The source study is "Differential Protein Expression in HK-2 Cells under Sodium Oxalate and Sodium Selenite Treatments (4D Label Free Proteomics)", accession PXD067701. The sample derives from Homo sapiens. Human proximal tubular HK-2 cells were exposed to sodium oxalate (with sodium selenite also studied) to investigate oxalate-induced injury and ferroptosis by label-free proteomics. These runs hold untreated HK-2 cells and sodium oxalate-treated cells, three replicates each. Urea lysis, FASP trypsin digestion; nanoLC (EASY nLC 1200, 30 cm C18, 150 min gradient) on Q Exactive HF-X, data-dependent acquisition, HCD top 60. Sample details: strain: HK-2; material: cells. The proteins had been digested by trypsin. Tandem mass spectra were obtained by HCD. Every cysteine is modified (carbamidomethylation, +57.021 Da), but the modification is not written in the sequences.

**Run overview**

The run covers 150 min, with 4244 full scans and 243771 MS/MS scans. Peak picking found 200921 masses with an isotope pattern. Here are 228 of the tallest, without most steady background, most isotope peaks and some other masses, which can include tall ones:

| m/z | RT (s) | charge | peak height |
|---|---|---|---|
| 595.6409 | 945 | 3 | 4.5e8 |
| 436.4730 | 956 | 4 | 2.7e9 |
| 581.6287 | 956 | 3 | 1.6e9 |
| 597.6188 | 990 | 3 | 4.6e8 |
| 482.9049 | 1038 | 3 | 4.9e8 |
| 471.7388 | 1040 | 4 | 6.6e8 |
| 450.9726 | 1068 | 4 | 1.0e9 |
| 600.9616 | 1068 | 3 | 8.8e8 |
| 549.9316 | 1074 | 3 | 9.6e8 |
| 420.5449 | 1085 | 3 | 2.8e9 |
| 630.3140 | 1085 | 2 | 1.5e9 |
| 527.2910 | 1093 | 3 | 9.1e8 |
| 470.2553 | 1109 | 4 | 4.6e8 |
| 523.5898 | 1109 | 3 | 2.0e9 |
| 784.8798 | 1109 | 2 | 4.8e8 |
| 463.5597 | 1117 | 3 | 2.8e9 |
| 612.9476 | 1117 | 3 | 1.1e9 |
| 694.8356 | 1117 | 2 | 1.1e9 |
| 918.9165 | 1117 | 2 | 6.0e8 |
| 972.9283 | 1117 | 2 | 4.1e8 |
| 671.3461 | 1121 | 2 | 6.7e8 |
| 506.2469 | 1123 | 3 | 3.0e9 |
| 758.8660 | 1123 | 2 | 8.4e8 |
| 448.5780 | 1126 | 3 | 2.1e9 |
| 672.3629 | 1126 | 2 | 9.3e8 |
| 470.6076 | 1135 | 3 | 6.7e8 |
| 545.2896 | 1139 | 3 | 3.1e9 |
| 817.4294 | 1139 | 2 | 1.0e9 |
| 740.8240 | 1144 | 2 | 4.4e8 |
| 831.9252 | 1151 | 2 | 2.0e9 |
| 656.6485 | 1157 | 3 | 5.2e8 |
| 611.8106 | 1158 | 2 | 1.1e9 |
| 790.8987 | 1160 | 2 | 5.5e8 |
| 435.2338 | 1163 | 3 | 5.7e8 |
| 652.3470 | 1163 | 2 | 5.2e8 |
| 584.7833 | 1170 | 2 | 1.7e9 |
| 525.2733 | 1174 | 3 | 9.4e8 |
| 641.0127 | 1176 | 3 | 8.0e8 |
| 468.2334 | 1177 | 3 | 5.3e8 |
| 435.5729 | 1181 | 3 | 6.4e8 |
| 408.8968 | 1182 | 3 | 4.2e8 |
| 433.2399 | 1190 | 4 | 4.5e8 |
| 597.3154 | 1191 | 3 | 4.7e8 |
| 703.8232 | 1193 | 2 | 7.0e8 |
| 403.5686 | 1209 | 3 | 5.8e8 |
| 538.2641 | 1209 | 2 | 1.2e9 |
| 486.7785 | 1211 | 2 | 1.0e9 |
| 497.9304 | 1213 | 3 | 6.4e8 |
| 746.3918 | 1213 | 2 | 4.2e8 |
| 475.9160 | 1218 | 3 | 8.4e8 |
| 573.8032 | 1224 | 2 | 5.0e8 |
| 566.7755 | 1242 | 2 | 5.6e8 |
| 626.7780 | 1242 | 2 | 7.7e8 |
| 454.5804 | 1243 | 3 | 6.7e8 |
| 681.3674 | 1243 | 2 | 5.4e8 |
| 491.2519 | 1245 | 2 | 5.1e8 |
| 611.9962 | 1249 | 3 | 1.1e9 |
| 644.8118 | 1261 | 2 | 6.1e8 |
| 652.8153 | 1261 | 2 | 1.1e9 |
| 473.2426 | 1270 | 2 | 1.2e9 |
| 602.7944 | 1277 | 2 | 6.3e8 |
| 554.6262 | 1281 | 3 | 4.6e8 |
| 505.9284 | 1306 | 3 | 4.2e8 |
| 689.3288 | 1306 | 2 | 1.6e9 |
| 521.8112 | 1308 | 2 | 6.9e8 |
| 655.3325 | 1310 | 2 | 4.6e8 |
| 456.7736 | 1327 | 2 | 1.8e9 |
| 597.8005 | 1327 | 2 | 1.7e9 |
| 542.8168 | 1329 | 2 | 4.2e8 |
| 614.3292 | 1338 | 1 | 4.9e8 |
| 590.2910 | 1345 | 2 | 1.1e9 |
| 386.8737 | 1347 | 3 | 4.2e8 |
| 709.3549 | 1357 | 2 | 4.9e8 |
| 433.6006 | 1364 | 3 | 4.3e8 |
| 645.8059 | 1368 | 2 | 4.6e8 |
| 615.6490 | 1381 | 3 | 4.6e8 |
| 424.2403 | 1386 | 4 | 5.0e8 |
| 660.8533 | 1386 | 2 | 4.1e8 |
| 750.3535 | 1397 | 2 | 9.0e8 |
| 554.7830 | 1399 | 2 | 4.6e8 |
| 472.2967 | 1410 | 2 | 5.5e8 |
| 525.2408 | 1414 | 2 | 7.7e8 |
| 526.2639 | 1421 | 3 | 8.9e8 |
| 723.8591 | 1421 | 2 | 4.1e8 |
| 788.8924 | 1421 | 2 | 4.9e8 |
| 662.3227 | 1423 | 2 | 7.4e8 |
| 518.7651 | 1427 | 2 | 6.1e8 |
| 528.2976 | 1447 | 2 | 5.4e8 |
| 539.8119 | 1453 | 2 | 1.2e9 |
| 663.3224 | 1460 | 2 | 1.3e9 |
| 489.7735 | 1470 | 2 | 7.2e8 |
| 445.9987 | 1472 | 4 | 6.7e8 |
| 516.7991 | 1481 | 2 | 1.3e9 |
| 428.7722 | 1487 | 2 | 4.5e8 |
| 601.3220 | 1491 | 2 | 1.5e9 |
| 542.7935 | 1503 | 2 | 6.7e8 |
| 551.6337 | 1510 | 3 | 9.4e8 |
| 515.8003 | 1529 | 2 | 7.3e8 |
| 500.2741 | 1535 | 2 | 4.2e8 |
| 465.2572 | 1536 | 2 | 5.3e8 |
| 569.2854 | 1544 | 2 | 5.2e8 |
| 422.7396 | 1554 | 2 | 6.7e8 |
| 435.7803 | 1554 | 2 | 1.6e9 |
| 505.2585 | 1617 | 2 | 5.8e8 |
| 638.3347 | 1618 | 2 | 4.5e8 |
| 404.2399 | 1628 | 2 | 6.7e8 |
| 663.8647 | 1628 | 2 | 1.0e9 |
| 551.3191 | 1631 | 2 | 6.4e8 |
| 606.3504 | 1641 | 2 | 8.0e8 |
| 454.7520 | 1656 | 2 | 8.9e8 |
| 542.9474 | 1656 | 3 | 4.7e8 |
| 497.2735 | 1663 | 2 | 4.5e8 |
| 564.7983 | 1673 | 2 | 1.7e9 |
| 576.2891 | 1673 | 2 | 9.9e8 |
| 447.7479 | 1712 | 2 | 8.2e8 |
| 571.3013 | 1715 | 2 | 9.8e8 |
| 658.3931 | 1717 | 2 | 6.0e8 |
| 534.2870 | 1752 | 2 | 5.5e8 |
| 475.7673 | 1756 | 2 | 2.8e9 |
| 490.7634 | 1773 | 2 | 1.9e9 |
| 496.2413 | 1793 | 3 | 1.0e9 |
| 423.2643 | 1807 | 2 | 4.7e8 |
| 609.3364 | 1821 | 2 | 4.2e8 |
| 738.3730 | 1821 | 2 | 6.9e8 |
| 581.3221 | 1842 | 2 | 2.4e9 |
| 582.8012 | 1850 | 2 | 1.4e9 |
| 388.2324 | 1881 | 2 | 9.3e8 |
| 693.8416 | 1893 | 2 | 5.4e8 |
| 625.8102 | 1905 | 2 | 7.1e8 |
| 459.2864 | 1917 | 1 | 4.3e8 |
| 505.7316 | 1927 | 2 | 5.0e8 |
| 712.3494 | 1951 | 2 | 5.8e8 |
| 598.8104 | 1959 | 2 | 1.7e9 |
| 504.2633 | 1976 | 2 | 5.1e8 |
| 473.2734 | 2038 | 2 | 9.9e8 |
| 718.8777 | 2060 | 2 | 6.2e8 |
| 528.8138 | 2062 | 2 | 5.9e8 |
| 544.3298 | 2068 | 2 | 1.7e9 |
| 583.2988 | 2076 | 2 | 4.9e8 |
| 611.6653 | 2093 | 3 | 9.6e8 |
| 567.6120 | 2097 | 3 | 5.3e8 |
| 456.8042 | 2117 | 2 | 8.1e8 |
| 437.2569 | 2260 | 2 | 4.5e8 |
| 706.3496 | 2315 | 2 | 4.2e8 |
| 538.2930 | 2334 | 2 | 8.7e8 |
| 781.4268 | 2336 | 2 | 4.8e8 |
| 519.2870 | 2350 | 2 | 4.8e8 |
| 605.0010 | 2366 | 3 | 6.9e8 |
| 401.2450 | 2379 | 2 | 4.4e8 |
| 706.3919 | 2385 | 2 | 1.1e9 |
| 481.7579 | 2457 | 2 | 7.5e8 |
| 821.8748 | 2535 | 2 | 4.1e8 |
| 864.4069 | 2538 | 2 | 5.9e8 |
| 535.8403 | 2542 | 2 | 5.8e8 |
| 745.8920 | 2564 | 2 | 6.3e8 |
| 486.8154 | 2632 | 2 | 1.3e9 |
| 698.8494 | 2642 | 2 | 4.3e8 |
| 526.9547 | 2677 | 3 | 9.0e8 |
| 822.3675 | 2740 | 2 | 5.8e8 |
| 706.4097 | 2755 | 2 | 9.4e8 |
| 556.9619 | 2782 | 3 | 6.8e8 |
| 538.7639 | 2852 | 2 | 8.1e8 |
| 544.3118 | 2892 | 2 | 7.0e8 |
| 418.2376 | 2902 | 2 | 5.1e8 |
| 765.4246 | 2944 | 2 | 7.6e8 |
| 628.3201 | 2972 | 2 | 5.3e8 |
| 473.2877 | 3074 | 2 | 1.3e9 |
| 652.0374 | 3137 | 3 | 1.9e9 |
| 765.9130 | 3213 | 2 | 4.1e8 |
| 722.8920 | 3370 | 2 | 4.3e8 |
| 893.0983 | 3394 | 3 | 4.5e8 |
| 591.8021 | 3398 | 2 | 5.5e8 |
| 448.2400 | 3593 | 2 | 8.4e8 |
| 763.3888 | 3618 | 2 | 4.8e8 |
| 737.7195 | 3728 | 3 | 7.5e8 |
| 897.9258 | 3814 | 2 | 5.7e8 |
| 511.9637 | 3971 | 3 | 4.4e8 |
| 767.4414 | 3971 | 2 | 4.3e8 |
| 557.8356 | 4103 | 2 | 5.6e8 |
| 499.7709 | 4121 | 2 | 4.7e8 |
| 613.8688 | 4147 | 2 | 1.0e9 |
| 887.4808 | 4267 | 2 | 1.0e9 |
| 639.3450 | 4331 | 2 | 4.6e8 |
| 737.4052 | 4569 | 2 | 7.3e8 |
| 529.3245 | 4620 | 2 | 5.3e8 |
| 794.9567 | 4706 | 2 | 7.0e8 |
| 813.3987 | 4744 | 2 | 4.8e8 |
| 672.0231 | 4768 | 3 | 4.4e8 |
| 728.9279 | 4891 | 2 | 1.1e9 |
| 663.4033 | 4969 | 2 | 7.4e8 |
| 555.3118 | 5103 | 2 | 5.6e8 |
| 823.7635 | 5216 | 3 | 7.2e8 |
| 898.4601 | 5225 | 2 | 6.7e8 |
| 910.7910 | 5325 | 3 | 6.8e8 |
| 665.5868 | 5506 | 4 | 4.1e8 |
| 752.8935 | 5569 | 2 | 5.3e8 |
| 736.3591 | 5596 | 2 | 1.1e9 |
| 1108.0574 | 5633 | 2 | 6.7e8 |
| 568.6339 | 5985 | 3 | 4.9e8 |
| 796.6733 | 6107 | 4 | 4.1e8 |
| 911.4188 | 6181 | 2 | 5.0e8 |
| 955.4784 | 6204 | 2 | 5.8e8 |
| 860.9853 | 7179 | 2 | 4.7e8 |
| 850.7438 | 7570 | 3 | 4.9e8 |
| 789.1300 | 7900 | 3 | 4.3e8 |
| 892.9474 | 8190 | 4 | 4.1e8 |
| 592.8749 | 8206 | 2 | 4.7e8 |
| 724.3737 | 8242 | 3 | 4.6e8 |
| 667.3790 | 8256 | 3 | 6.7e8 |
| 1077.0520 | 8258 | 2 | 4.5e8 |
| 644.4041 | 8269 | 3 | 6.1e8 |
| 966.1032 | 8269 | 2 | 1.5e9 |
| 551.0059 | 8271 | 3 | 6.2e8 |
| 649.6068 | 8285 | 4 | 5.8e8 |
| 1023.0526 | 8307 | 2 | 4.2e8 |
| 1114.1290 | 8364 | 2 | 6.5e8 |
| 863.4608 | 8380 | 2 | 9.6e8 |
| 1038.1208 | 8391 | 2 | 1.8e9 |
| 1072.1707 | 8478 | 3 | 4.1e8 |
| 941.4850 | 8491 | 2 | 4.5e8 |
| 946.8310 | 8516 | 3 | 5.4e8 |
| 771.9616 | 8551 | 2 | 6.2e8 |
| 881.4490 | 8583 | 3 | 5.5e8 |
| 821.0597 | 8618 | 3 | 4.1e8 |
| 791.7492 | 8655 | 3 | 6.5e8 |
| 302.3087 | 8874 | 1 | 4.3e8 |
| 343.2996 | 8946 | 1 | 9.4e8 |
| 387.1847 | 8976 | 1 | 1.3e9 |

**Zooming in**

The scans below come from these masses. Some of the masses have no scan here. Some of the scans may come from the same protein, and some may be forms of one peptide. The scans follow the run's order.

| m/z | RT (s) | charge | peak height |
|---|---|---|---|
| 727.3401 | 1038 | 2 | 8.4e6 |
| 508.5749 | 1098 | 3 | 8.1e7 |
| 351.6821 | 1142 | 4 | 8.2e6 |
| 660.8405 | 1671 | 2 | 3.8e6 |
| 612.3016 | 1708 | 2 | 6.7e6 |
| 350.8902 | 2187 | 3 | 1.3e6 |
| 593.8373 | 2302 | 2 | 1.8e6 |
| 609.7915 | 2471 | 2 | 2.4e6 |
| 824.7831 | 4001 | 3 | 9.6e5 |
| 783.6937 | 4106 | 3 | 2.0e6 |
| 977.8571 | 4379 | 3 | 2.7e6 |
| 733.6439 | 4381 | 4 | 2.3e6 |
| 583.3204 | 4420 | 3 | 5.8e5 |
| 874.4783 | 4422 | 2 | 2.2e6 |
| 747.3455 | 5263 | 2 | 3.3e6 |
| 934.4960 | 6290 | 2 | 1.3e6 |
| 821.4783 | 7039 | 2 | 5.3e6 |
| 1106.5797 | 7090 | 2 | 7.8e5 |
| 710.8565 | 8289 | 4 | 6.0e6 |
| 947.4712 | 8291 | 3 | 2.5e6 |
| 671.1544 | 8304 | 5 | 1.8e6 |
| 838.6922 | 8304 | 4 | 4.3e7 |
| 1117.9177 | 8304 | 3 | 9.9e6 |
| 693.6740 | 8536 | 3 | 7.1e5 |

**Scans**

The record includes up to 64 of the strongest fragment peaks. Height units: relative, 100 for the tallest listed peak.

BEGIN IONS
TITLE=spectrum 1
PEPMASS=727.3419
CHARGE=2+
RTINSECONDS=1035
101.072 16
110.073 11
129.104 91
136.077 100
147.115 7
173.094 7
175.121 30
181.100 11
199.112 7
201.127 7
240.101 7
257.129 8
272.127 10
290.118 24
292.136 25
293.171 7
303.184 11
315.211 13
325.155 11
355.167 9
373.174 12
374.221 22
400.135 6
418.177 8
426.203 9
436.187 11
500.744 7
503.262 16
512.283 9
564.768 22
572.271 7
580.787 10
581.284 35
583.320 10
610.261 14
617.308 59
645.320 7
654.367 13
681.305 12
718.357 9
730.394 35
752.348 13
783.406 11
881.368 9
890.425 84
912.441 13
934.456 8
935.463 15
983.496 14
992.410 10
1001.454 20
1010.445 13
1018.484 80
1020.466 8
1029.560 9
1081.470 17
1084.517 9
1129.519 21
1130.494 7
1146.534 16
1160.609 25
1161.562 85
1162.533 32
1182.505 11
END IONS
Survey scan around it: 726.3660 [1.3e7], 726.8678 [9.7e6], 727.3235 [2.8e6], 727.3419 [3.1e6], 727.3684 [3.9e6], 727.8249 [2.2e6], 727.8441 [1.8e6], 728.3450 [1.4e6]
Matches:
* GSYQQCINEAQR: very strong
Fragment matches:
- 136.077: immonium Y
- 890.425: y(7)
- 1018.484: y(8)
- 617.308: y(5)
- 730.394: y(6)
- 175.121: y(1)
- 290.118: b(3)-H2O
- 564.768: y(9)-H2O²⁺
- 374.221: y(3)
- 1129.519: y(9)-NH3
- 1001.454: y(8)-NH3
- 101.072: immonium Q
- 503.262: y(4)
- 1146.534: y(9)
- 303.184: y(2)
- 436.187: b(4)
- 418.177: b(4)-H2O
- 257.129: int. QQ
- 500.744: y(8)-H2O²⁺

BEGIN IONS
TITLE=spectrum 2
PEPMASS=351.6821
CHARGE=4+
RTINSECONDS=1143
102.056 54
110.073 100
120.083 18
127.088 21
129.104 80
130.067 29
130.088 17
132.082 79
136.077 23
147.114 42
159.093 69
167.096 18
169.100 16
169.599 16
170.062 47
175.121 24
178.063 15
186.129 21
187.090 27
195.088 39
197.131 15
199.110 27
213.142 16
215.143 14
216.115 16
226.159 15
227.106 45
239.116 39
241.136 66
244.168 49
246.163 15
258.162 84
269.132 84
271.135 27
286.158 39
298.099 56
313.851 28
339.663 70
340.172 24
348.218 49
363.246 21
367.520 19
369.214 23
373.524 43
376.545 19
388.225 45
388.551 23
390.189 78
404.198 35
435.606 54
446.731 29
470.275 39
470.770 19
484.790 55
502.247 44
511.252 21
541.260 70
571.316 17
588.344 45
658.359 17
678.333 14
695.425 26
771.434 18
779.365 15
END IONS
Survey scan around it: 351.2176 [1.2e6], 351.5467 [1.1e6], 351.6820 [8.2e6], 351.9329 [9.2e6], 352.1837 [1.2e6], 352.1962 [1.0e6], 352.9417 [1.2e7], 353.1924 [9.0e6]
Matches:
* WVPEITHHCPK: very strong
Fragment matches:
- 110.073: immonium H
- 258.162: a(2)
- 129.104: y(1)-H2O
- 390.189: y(6)²⁺
- 339.663: y(5)²⁺
- 541.260: y(4)
- 159.093: immonium W
- 102.056: immonium E
- 244.168: y(2)
- 502.247: y(8)-H2O²⁺
- 373.524: y(9)³⁺
- 147.114: y(1)
- 286.158: b(2)
- 404.198: y(3)
- 446.731: y(7)²⁺
- 271.135: y(4)²⁺
- 511.252: y(8)²⁺
- 130.088: y(1)-NH3
- 226.159: y(2)-H2O
- 779.365: y(6)

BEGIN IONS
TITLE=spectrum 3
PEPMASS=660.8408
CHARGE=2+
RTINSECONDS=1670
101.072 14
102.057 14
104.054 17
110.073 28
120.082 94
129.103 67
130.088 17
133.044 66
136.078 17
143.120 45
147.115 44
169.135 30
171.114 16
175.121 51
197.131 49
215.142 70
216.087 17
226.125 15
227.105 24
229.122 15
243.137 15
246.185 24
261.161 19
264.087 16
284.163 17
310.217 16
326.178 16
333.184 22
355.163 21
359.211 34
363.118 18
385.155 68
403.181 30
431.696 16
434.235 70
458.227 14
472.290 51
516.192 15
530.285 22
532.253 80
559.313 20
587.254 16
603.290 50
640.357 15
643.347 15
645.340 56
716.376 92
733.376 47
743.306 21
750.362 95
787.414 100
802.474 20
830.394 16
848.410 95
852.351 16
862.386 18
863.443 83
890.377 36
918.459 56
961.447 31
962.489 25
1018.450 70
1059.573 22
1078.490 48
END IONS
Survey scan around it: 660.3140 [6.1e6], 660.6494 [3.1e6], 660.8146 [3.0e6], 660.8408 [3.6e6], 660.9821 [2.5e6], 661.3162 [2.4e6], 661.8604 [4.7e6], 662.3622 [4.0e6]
Matches:
* SSSPVIFAGGQDR: very strong
Fragment matches:
- 750.362: y(7)
- 120.082: immonium F
- 863.443: y(8)
- 532.253: y(5)
- 175.121: y(1)
- 603.290: y(6)
- 530.285: y(10)²⁺
- 1059.573: y(10)
- 284.163: int. SPV
- 310.217: int. PVI
- 458.227: b(5)
- 101.072: immonium Q

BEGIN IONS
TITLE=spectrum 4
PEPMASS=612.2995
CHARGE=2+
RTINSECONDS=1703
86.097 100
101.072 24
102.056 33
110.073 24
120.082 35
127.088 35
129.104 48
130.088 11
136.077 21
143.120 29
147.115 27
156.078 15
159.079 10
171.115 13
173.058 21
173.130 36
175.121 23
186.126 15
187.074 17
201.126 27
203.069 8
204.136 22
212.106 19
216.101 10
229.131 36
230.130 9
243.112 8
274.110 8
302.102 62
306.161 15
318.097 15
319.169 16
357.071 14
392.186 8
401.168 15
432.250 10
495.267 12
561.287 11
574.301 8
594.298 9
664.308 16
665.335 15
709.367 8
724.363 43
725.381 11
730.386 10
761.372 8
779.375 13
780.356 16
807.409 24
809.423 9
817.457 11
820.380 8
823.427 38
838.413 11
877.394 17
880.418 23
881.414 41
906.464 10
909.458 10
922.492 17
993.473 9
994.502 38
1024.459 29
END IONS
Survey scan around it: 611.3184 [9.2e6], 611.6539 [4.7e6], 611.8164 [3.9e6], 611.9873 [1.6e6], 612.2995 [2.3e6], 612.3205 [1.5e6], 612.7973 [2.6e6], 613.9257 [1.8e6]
Matches:
* GEQAEAMFGVGK: strong
Fragment matches:
- 129.104: y(1)-H2O
- 120.082: immonium F
- 102.056: immonium E
- 147.115: y(1)
- 101.072: immonium Q
- 204.136: y(2)
- 187.074: b(2)
- 186.126: y(2)-H2O
- 838.413: y(8)
- 130.088: y(1)-NH3
- 159.079: a(2)
- 909.458: y(9)
- 709.367: y(7)

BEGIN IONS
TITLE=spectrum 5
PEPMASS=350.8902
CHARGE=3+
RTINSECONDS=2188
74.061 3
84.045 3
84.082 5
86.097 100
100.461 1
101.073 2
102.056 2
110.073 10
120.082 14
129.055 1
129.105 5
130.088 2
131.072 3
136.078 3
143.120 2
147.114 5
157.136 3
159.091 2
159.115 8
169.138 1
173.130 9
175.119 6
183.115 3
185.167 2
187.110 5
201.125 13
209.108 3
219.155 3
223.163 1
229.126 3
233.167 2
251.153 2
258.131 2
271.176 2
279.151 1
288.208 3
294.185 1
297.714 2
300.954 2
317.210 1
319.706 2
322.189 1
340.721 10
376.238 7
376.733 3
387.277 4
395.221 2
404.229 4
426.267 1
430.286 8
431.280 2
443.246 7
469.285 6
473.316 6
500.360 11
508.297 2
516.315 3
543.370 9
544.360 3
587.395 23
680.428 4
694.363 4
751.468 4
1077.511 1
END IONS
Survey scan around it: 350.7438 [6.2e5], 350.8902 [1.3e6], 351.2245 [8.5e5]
Matches:
* ISVAHLLAAR: very strong
Fragment matches:
- 86.097: immonium L/I
- 201.125: b(2)
- 340.721: y(6)²⁺
- 110.073: immonium H
- 543.370: y(5)
- 173.130: a(2)
- 430.286: y(4)
- 159.115: int. SV-CO
- 376.238: y(7)²⁺
- 175.119: y(1)
- 469.285: y(9)²⁺
- 187.110: int. SV
- 751.468: y(7)
- 680.428: y(6)
- 209.108: int. AH
- 183.115: b(2)-H2O
- 508.297: b(5)
- 251.153: int. HL
- 322.189: int. AHL

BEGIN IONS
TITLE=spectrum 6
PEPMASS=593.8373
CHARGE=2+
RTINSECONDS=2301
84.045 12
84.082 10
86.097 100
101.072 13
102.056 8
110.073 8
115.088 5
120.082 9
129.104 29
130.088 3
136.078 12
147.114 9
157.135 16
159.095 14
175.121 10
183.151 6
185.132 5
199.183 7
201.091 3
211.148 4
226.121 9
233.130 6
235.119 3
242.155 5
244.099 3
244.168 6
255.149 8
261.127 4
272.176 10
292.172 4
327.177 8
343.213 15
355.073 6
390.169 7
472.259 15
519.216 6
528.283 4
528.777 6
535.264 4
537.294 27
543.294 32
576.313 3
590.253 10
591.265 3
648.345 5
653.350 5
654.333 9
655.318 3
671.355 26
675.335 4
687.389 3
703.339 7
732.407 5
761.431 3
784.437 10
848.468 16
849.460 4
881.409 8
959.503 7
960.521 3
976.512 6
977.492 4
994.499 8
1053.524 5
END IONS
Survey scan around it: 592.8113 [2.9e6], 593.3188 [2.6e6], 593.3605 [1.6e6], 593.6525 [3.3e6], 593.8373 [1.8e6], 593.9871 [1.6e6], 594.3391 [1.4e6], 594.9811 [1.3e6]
Matches:
* IPQSIIECVK: very strong
Fragment matches:
- 86.097: immonium L/I
- 129.104: y(1)-H2O
- 537.294: y(9)²⁺
- 848.468: y(7)
- 101.072: immonium Q
- 84.045: immonium E-H2O
- 84.082: immonium K-NH3
- 147.114: y(1)
- 102.056: immonium E
- 959.503: y(8)-NH3
- 183.151: a(2)
- 976.512: y(8)
- 528.777: y(9)-NH3²⁺
- 648.345: y(5)
- 528.283: y(9)-H2O²⁺
- 535.264: y(4)
- 211.148: b(2)
- 761.431: y(6)
- 130.088: y(1)-NH3

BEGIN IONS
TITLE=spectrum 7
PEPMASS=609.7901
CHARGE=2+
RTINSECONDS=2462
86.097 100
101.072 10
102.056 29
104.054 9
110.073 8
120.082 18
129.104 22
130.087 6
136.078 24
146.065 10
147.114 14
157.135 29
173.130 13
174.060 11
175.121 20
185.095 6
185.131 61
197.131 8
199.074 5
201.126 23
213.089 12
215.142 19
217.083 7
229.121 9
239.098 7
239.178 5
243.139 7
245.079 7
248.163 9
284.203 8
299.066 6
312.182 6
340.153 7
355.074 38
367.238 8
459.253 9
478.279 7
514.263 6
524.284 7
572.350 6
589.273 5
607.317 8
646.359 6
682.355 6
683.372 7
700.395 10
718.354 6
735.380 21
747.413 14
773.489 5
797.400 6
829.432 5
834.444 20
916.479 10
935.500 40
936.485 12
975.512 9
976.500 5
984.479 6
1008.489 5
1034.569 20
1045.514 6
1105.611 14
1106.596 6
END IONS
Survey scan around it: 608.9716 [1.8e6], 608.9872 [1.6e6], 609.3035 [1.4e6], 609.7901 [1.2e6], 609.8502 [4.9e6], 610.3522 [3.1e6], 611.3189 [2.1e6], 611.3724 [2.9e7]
Matches:
* [+42.0106]-MESEQLFHR: very strong
Fragment matches:
- 86.097: immonium L/I
- 102.056: immonium E
- 175.121: y(1)
- 120.082: immonium F
- 174.060: b(1)
- 700.395: y(5)
- 916.479: y(7)
- 146.065: a(1)
- 101.072: immonium Q
- 459.253: y(3)
- 104.054: immonium M
- 110.073: immonium H
- 683.372: y(5)-NH3
- 312.182: y(2)
- 514.263: y(8)-H2O²⁺
- 1045.514: y(8)
- 829.432: y(6)

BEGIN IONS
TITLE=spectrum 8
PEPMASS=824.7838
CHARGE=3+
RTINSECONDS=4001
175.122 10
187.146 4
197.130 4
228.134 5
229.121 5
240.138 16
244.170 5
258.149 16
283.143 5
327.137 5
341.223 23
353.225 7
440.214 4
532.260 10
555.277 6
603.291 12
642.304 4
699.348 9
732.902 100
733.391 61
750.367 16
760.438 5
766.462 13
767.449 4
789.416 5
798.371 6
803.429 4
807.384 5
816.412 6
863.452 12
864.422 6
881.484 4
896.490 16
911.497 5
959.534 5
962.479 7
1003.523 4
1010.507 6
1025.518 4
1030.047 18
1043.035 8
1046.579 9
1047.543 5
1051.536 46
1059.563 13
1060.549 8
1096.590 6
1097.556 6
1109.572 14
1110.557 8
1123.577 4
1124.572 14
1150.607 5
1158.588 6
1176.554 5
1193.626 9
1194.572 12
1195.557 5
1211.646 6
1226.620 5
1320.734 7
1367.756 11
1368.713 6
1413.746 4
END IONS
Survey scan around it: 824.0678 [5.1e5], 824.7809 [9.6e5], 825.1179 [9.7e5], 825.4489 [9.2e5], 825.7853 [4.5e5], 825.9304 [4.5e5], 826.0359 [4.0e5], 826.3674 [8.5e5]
Matches:
* GVTIPYRPK[+43.0058]PSSSPVIFAGGQDR: very weak
Fragment matches:
- 1051.536: y(19)²⁺
- 258.149: b(3)
- 750.367: y(7)
- 240.138: b(3)-H2O
- 1059.563: y(10)
- 863.452: y(8)
- 603.291: y(6)
- 532.260: y(5)
- 175.122: y(1)
- 1043.035: y(19)-NH3²⁺
- 353.225: b(4)-H2O
- 1158.588: y(21)²⁺
- 1413.746: b(13)

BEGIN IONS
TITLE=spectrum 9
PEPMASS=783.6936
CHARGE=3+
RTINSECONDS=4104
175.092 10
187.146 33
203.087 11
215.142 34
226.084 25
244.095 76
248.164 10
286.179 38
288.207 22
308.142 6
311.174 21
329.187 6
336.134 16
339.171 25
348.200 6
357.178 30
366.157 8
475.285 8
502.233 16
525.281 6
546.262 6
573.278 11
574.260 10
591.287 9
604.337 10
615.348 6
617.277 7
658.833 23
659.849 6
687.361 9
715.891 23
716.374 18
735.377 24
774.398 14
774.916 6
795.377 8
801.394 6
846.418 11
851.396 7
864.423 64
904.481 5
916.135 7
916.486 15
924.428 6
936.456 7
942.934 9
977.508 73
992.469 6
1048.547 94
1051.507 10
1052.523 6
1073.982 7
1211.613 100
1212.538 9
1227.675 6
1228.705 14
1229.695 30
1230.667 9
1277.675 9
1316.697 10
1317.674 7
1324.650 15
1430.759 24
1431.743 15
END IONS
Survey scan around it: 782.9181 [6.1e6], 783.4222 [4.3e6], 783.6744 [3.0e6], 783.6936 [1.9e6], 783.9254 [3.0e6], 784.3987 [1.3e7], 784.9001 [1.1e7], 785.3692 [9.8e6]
Matches:
* MAYVNFVNHCYVDTEVEMK: weak
Fragment matches:
- 203.087: b(2)
- 175.092: a(2)
- 942.934: y(15)²⁺
- 366.157: b(3)
- 851.396: y(7)
- 992.469: y(16)²⁺

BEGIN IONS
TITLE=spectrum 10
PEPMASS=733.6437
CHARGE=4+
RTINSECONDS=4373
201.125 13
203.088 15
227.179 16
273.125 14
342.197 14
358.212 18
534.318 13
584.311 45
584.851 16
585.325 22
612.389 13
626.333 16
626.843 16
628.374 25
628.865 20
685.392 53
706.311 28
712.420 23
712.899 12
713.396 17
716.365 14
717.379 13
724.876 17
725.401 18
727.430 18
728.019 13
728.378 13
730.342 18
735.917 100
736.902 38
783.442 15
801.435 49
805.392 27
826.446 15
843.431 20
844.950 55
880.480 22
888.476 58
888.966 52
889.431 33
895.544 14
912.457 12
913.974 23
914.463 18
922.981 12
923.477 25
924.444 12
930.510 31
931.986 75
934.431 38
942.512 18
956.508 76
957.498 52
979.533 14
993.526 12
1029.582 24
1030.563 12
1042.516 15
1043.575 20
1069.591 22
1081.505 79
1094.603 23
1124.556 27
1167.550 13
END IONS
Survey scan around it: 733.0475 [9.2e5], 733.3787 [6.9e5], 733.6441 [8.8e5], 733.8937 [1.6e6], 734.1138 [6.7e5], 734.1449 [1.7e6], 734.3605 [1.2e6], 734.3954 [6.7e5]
Matches:
* IIDKLEEDISSSMTNSTAASRPPVTLR: strong
Fragment matches:
- 735.917: y(14)²⁺
- 956.508: b(8)
- 931.986: y(18)²⁺
- 888.476: y(17)²⁺
- 844.950: y(16)²⁺
- 685.392: y(13)²⁺
- 801.435: y(15)²⁺
- 628.374: y(12)²⁺
- 923.477: y(18)-NH3²⁺
- 1069.591: b(9)
- 227.179: b(2)
- 584.851: y(11)²⁺
- 979.533: y(19)-H2O²⁺
- 534.318: y(10)²⁺
- 924.444: b(17)-NH3²⁺
- 922.981: y(18)-H2O²⁺

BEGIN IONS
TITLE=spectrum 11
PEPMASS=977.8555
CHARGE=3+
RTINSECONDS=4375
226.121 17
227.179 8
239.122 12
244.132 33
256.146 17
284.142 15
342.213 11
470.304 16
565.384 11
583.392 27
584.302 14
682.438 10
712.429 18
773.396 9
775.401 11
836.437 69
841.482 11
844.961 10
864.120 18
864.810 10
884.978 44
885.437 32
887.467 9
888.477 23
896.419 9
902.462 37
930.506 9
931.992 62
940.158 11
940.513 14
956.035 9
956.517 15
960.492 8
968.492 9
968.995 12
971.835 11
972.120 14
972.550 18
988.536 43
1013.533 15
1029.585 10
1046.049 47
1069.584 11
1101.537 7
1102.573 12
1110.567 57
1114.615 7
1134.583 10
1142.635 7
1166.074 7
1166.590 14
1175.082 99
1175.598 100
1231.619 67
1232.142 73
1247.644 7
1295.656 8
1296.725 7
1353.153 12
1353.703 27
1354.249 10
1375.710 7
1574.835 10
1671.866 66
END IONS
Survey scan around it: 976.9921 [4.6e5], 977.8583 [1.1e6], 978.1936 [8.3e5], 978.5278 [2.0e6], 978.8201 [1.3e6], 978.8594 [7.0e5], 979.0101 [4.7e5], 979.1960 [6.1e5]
The same neutral mass as scan 10, at another charge and at about the same time. Shared peaks include scan 10's b(2), b(8), b(9), y(16)²⁺, y(17)²⁺ and y(18)²⁺.
Matches:
* IIDKLEEDISSSMTNSTAASRPPVTLR: strong
Fragment matches:
- 1175.082: y(22)²⁺
- 836.437: y(16)-NH3²⁺
- 1231.619: y(23)²⁺
- 1671.866: y(16)-NH3
- 931.992: y(18)²⁺
- 1110.567: y(21)²⁺
- 1046.049: y(20)²⁺
- 988.536: y(19)²⁺
- 902.462: y(25)³⁺
- 244.132: int. TAA
- 583.392: b(5)
- 888.477: y(17)²⁺
- 712.429: b(6)
- 864.120: y(24)³⁺
- 226.121: int. TAA-H2O
- 470.304: b(4)
- 956.517: b(8)
- 1166.590: y(22)-NH3²⁺
- 968.995: b(18)²⁺ iso1
- 1353.153: y(25)²⁺
- 940.158: y(26)³⁺
- 971.835: prec-H2O³⁺
- 342.213: b(3)
- 565.384: b(5)-H2O
- 841.482: b(7)
- 1069.584: b(9)
- 844.961: y(16)²⁺
- 682.438: y(6)
- 773.396: b(14)-NH3²⁺
- 968.492: b(18)²⁺
- 227.179: b(2)
- 1295.656: y(24)²⁺
- 1101.537: y(21)-H2O²⁺
- 1166.074: y(22)-H2O²⁺

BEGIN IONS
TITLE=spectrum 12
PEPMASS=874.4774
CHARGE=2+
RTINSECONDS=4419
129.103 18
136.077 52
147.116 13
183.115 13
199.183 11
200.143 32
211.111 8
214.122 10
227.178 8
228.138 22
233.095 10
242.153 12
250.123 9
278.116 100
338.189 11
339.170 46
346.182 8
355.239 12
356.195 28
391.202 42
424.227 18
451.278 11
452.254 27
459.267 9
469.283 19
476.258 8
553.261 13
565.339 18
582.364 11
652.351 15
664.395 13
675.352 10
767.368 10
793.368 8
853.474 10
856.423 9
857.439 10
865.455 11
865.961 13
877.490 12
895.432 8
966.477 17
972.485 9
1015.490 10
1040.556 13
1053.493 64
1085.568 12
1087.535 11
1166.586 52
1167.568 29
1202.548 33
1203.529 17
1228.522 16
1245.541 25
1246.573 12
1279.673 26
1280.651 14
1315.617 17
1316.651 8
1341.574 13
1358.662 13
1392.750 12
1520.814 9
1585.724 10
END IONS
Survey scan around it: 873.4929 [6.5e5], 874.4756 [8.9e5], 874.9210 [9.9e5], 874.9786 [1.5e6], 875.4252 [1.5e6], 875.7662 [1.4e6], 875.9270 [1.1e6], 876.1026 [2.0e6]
Matches:
* QVQLLISAQDVENYK: very strong
Fragment matches:
- 278.116: int. NY
- 1053.493: y(9)
- 136.077: immonium Y
- 1166.586: y(10)
- 339.170: b(3)-NH3
- 200.143: a(2)
- 356.195: b(3)
- 452.254: b(4)-NH3
- 1279.673: y(11)
- 228.138: b(2)
- 469.283: b(4)
- 565.339: b(5)-NH3
- 129.103: y(1)-H2O
- 424.227: y(3)
- 966.477: y(8)
- 652.351: y(5)
- 553.261: y(4)
- 147.116: y(1)
- 865.961: prec-NH3²⁺
- 242.153: int. QL
- 1392.750: y(12)
- 355.239: int. QLL
- 199.183: int. LL-CO
- 582.364: b(5)
- 338.189: b(3)-H2O
- 451.278: b(4)-H2O
- 865.455: prec-H2O²⁺
- 767.368: y(6)
- 1520.814: y(13)
- 250.123: int. NY-CO
- 211.111: b(2)-NH3
- 895.432: y(7)
- 227.178: int. LL

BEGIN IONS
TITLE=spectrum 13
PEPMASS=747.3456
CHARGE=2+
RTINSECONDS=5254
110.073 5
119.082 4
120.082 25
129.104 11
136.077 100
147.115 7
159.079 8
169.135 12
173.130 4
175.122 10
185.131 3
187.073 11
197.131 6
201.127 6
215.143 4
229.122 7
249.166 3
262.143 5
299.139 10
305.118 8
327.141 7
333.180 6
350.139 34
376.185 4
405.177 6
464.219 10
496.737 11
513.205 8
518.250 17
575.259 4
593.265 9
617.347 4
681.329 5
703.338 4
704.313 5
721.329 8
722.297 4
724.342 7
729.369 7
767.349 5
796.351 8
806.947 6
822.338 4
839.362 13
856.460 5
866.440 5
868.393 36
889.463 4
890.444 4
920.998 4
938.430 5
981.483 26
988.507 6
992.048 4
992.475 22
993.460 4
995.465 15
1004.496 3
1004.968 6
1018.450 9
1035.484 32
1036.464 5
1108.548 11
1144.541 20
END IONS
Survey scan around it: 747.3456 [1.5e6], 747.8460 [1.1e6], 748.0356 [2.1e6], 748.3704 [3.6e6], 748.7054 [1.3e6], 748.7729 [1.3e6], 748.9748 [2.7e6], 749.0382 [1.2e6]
Matches:
* DAYYIFQEMADK: very strong
Fragment matches:
- 136.077: immonium Y
- 868.393: y(7)
- 350.139: b(3)
- 981.483: y(8)
- 120.082: immonium F
- 1144.541: y(9)
- 129.104: y(1)-H2O
- 187.073: b(2)
- 464.219: y(4)
- 593.265: y(5)
- 721.329: y(6)
- 159.079: a(2)
- 513.205: b(4)
- 147.115: y(1)
- 333.180: y(3)
- 262.143: y(2)
- 575.259: y(5)-H2O

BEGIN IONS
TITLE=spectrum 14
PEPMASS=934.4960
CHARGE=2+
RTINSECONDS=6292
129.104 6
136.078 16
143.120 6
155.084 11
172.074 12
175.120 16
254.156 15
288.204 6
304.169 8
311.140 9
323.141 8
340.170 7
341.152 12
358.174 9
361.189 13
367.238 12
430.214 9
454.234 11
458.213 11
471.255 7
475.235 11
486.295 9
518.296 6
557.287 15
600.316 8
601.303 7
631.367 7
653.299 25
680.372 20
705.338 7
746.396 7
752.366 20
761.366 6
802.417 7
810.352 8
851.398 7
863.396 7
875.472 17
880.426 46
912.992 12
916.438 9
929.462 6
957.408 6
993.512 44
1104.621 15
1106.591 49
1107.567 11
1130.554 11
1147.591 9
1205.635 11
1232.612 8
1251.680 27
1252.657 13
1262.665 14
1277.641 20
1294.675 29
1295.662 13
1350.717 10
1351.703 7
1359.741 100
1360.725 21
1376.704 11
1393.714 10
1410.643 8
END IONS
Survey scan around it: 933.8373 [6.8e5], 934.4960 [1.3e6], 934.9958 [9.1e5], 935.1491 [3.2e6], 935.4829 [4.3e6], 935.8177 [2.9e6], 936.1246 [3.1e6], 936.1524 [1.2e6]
Matches:
* GNVGFVFTK[+43.0058]EDLTEIR: moderate
Fragment matches:
- 993.512: b(9)
- 1294.675: y(10)
- 1277.641: y(10)-NH3
- 175.120: y(1)
- 172.074: b(2)
- 1130.554: y(9)-NH3
- 475.235: b(5)
- 1376.704: y(11)-NH3
- 1393.714: y(11)
- 311.140: b(4)-NH3
- 1147.591: y(9)
- 304.169: int. VGF
- 746.396: y(6)
- 631.367: y(5)
- 288.204: y(2)
- 518.296: y(4)

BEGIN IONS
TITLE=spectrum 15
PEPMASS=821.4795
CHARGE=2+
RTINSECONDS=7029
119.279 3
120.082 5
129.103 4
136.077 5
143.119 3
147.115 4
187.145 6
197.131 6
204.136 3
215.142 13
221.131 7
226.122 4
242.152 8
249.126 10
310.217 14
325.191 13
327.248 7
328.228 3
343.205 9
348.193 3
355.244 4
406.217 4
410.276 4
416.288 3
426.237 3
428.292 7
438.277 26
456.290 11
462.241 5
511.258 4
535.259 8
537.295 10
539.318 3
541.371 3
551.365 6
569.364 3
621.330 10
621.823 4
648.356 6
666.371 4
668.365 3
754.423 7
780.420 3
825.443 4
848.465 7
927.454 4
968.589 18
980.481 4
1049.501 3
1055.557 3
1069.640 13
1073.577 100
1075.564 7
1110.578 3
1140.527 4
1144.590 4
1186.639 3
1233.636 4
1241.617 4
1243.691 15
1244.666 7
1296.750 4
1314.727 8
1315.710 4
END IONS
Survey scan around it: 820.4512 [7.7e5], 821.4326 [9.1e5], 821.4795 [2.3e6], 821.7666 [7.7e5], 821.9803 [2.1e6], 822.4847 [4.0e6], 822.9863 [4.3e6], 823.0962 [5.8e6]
Against scan 6, this peptide measures about 455.28 Da heavier. The peaks in common include that scan's y(1), y(4), y(5), y(7) and y(9)²⁺.
Matches:
* ITIAGIPQSIIECVK: very strong
Fragment matches:
- 1073.577: y(9)
- 438.277: b(5)-H2O
- 1243.691: y(11)
- 310.217: b(3)-H2O
- 215.142: b(2)
- 456.290: b(5)
- 537.295: y(9)²⁺
- 343.205: int. TIAG
- 1314.727: y(12)
- 242.152: int. IAG
- 535.259: y(4)
- 428.292: a(5)
- 848.465: y(7)
- 648.356: y(5)
- 551.365: b(6)-H2O
- 197.131: b(2)-H2O
- 187.145: a(2)
- 129.103: y(1)-H2O
- 147.115: y(1)
- 226.122: int. PQ
- 406.217: y(3)
- 328.228: b(3)
- 1055.557: y(9)-H2O
- 569.364: b(6)

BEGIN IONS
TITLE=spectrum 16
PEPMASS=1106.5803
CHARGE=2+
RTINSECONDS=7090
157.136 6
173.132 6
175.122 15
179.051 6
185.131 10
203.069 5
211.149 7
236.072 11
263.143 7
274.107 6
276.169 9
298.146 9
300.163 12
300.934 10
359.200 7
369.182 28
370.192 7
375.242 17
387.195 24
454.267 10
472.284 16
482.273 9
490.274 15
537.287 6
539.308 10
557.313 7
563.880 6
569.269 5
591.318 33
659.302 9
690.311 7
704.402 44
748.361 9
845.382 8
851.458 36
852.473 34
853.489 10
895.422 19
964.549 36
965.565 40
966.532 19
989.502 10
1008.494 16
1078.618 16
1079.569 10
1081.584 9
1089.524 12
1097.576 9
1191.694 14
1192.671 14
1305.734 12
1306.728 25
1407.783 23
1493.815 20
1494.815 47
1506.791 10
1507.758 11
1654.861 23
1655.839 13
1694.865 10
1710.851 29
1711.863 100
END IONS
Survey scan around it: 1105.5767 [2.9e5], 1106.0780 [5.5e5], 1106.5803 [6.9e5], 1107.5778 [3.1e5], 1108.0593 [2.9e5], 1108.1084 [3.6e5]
Matches: none found

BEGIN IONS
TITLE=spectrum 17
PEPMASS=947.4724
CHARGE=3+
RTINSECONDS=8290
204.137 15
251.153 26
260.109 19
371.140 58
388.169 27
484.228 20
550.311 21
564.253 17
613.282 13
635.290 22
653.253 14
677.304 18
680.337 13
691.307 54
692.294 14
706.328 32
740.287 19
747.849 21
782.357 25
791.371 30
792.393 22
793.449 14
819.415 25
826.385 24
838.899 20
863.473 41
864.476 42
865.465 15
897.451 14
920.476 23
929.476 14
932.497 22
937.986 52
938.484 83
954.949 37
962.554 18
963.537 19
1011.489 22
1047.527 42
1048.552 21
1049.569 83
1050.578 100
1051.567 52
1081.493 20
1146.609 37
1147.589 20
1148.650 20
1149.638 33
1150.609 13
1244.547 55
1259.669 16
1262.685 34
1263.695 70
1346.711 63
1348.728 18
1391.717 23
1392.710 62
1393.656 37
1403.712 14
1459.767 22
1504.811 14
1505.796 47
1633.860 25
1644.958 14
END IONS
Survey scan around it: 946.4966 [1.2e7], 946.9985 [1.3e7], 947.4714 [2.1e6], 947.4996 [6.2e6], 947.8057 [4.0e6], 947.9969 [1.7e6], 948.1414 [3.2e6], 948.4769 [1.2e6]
Matches:
* DGVEDHSPLMYHISLVDLLAACAEGK: very strong
Fragment matches:
- 1346.711: y(13)
- 1244.547: b(11)
- 691.307: b(12)²⁺
- 1047.527: y(10)
- 1146.609: y(11)
- 954.949: b(17)²⁺
- 706.328: y(7)
- 791.371: b(14)²⁺
- 782.357: b(14)-H2O²⁺
- 819.415: y(8)
- 635.290: y(6)
- 1011.489: b(18)²⁺
- 932.497: y(9)
- 747.849: b(13)²⁺
- 1081.493: b(10)
- 838.899: b(15)-H2O²⁺
- 740.287: b(7)
- 564.253: y(5)
- 1259.669: y(12)
- 204.137: y(2)
- 653.253: b(6)
- 897.451: b(16)²⁺
Looks chimeric with: QMQLENVSVALEFLDR (2+, m/z 946.50): b(2) 260.109, b(3) 388.169, y(7) 863.473, y(9) 1049.569, y(10) 1148.650, y(11) 1262.685, y(13) 1504.811

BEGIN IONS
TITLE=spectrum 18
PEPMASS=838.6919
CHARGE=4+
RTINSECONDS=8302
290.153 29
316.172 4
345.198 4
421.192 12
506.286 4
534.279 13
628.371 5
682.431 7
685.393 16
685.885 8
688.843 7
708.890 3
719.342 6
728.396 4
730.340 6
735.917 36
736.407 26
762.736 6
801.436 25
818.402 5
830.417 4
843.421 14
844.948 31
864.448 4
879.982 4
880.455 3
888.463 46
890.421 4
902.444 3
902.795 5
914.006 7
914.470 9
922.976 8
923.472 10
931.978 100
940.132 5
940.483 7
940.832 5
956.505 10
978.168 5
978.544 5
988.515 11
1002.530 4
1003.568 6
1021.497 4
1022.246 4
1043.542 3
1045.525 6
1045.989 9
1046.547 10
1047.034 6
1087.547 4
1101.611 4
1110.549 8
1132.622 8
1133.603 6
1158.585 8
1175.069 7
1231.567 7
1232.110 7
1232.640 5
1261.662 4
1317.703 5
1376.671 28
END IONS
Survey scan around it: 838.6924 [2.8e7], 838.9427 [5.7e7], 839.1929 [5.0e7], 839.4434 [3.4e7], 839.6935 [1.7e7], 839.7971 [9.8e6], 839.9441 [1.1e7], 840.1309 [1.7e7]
Compared with scan 10, the neutral mass is about 420.19 Da heavier. Recurring here: scan 10's y(12)²⁺, y(13)²⁺, y(14)²⁺, y(15)²⁺, y(16)²⁺, y(17)²⁺ and y(18)²⁺. Shifted by that mass: that scan's b(8) to 1376.671 (b(12) here).
Matches:
* AFAMIIDKLEEDISSSMTNSTAASRPPVTLR: very strong
Fragment matches:
- 931.978: y(18)²⁺
- 888.463: y(17)²⁺
- 735.917: y(14)²⁺
- 844.948: y(16)²⁺
- 290.153: b(3)
- 1376.671: b(12)
- 801.436: y(15)²⁺
- 685.393: y(13)²⁺
- 534.279: b(5)
- 421.192: b(4)
- 988.515: y(19)²⁺
- 923.472: y(18)-NH3²⁺
- 1132.622: b(10)
- 922.976: y(18)-H2O²⁺
- 1110.549: y(21)²⁺
- 1175.069: y(22)²⁺
- 682.431: y(6)
- 688.843: b(12)²⁺
- 1003.568: b(9)
- 628.371: y(12)²⁺
- 940.132: y(26)³⁺
- 1261.662: b(11)
- 316.172: int. AMI
- 506.286: a(5)
- 902.444: y(25)³⁺

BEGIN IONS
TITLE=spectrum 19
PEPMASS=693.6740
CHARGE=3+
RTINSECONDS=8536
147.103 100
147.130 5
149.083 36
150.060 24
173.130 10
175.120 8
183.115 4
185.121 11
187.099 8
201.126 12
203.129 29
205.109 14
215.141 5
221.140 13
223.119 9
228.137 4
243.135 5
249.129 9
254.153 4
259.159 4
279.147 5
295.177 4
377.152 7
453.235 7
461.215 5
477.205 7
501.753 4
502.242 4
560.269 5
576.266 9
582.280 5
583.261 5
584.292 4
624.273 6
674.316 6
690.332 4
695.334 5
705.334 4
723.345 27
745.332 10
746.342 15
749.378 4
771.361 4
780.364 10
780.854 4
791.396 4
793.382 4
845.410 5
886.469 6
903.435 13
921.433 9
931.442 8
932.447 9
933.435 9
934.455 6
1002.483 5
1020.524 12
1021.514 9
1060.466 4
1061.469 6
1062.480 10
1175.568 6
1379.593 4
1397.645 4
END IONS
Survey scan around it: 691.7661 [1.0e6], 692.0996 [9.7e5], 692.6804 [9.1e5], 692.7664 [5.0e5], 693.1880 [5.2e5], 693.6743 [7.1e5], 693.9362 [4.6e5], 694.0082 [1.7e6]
Matches:
* FPSEYVPTVFDNYAVTVM: strong
Fragment matches:
- 723.345: b(6)
- 150.060: y(1)
- 903.435: b(8)-H2O
- 1020.524: b(9)
- 780.364: y(7)-NH3
- 249.129: y(2)
- 921.433: b(8)
- 624.273: b(5)
- 461.215: b(4)
- 705.334: b(6)-H2O

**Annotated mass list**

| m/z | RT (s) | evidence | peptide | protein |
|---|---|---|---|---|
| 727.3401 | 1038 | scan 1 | GSYQQCINEAQR | COPE |
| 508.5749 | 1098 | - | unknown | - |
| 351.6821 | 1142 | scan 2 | WVPEITHHCPK | CDC42 |
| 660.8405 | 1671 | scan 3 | SSSPVIFAGGQDR | PCBP2 |
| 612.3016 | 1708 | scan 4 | GEQAEAMFGVGK | ITPR3 |
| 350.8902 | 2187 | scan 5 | ISVAHLLAAR | FAM98A |
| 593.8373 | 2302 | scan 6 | IPQSIIECVK | PCBP2 |
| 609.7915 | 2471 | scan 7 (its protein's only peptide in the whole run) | [+42.0106]-MESEQLFHR | CLCN3 (rests on one peptide) |
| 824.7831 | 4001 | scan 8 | GVTIPYRPK[+43.0058]PSSSPVIFAGGQDR (only a guess) | PCBP2, if the peptide is right |
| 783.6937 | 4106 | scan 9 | MAYVNFVNHCYVDTEVEMK (uncertain) | ITPR3, if the peptide is right |
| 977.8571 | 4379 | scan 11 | IIDKLEEDISSSMTNSTAASRPPVTLR | PCBP2 |
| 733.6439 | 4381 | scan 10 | IIDKLEEDISSSMTNSTAASRPPVTLR | PCBP2 |
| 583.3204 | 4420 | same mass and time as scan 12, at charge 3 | QVQLLISAQDVENYK | ITPR3 |
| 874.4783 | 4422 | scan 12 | QVQLLISAQDVENYK | ITPR3 |
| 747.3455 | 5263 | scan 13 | DAYYIFQEMADK | COPE |
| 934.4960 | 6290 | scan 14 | GNVGFVFTK[+43.0058]EDLTEIR (uncertain) | RPLP0 (or a close relative), if the peptide is right |
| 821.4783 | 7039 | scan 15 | ITIAGIPQSIIECVK | PCBP2 |
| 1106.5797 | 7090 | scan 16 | unknown | - |
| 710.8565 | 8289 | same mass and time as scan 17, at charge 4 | DGVEDHSPLMYHISLVDLLAACAEGK | ITPR3 |
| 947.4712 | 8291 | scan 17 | DGVEDHSPLMYHISLVDLLAACAEGK | ITPR3 |
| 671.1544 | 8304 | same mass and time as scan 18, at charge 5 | AFAMIIDKLEEDISSSMTNSTAASRPPVTLR | PCBP2 |
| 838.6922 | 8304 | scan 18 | AFAMIIDKLEEDISSSMTNSTAASRPPVTLR | PCBP2 |
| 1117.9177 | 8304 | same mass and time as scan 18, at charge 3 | AFAMIIDKLEEDISSSMTNSTAASRPPVTLR | PCBP2 |
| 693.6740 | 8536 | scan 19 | FPSEYVPTVFDNYAVTVM | CDC42 |

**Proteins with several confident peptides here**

- Scans 1 and 13: 2 peptides of Coatomer subunit epsilon (COPE, O14579). These scans cover residues 29-40 and 200-211 of its 308 residues.
- Scans 2 and 19: 2 peptides of Cell division control protein 42 homolog (CDC42, P60953). These scans cover residues 28-45 and 97-107 of its 191 residues.
- Scans 3, 6, 10, 11, 15 and 18: 5 peptides of Poly(rC)-binding protein 2 (PCBP2, Q15366). These scans cover residues 71-101, 146-160 and 187-199 of its 365 residues. Scan 8 may belong here too.
- Scans 4, 12 and 17: 3 peptides of Inositol 1,4,5-trisphosphate-gated calcium channel ITPR3 (ITPR3, Q14573). These scans cover residues 1029-1040, 1094-1108 and 1354-1379 of its 2671 residues. Scan 9 may belong here too.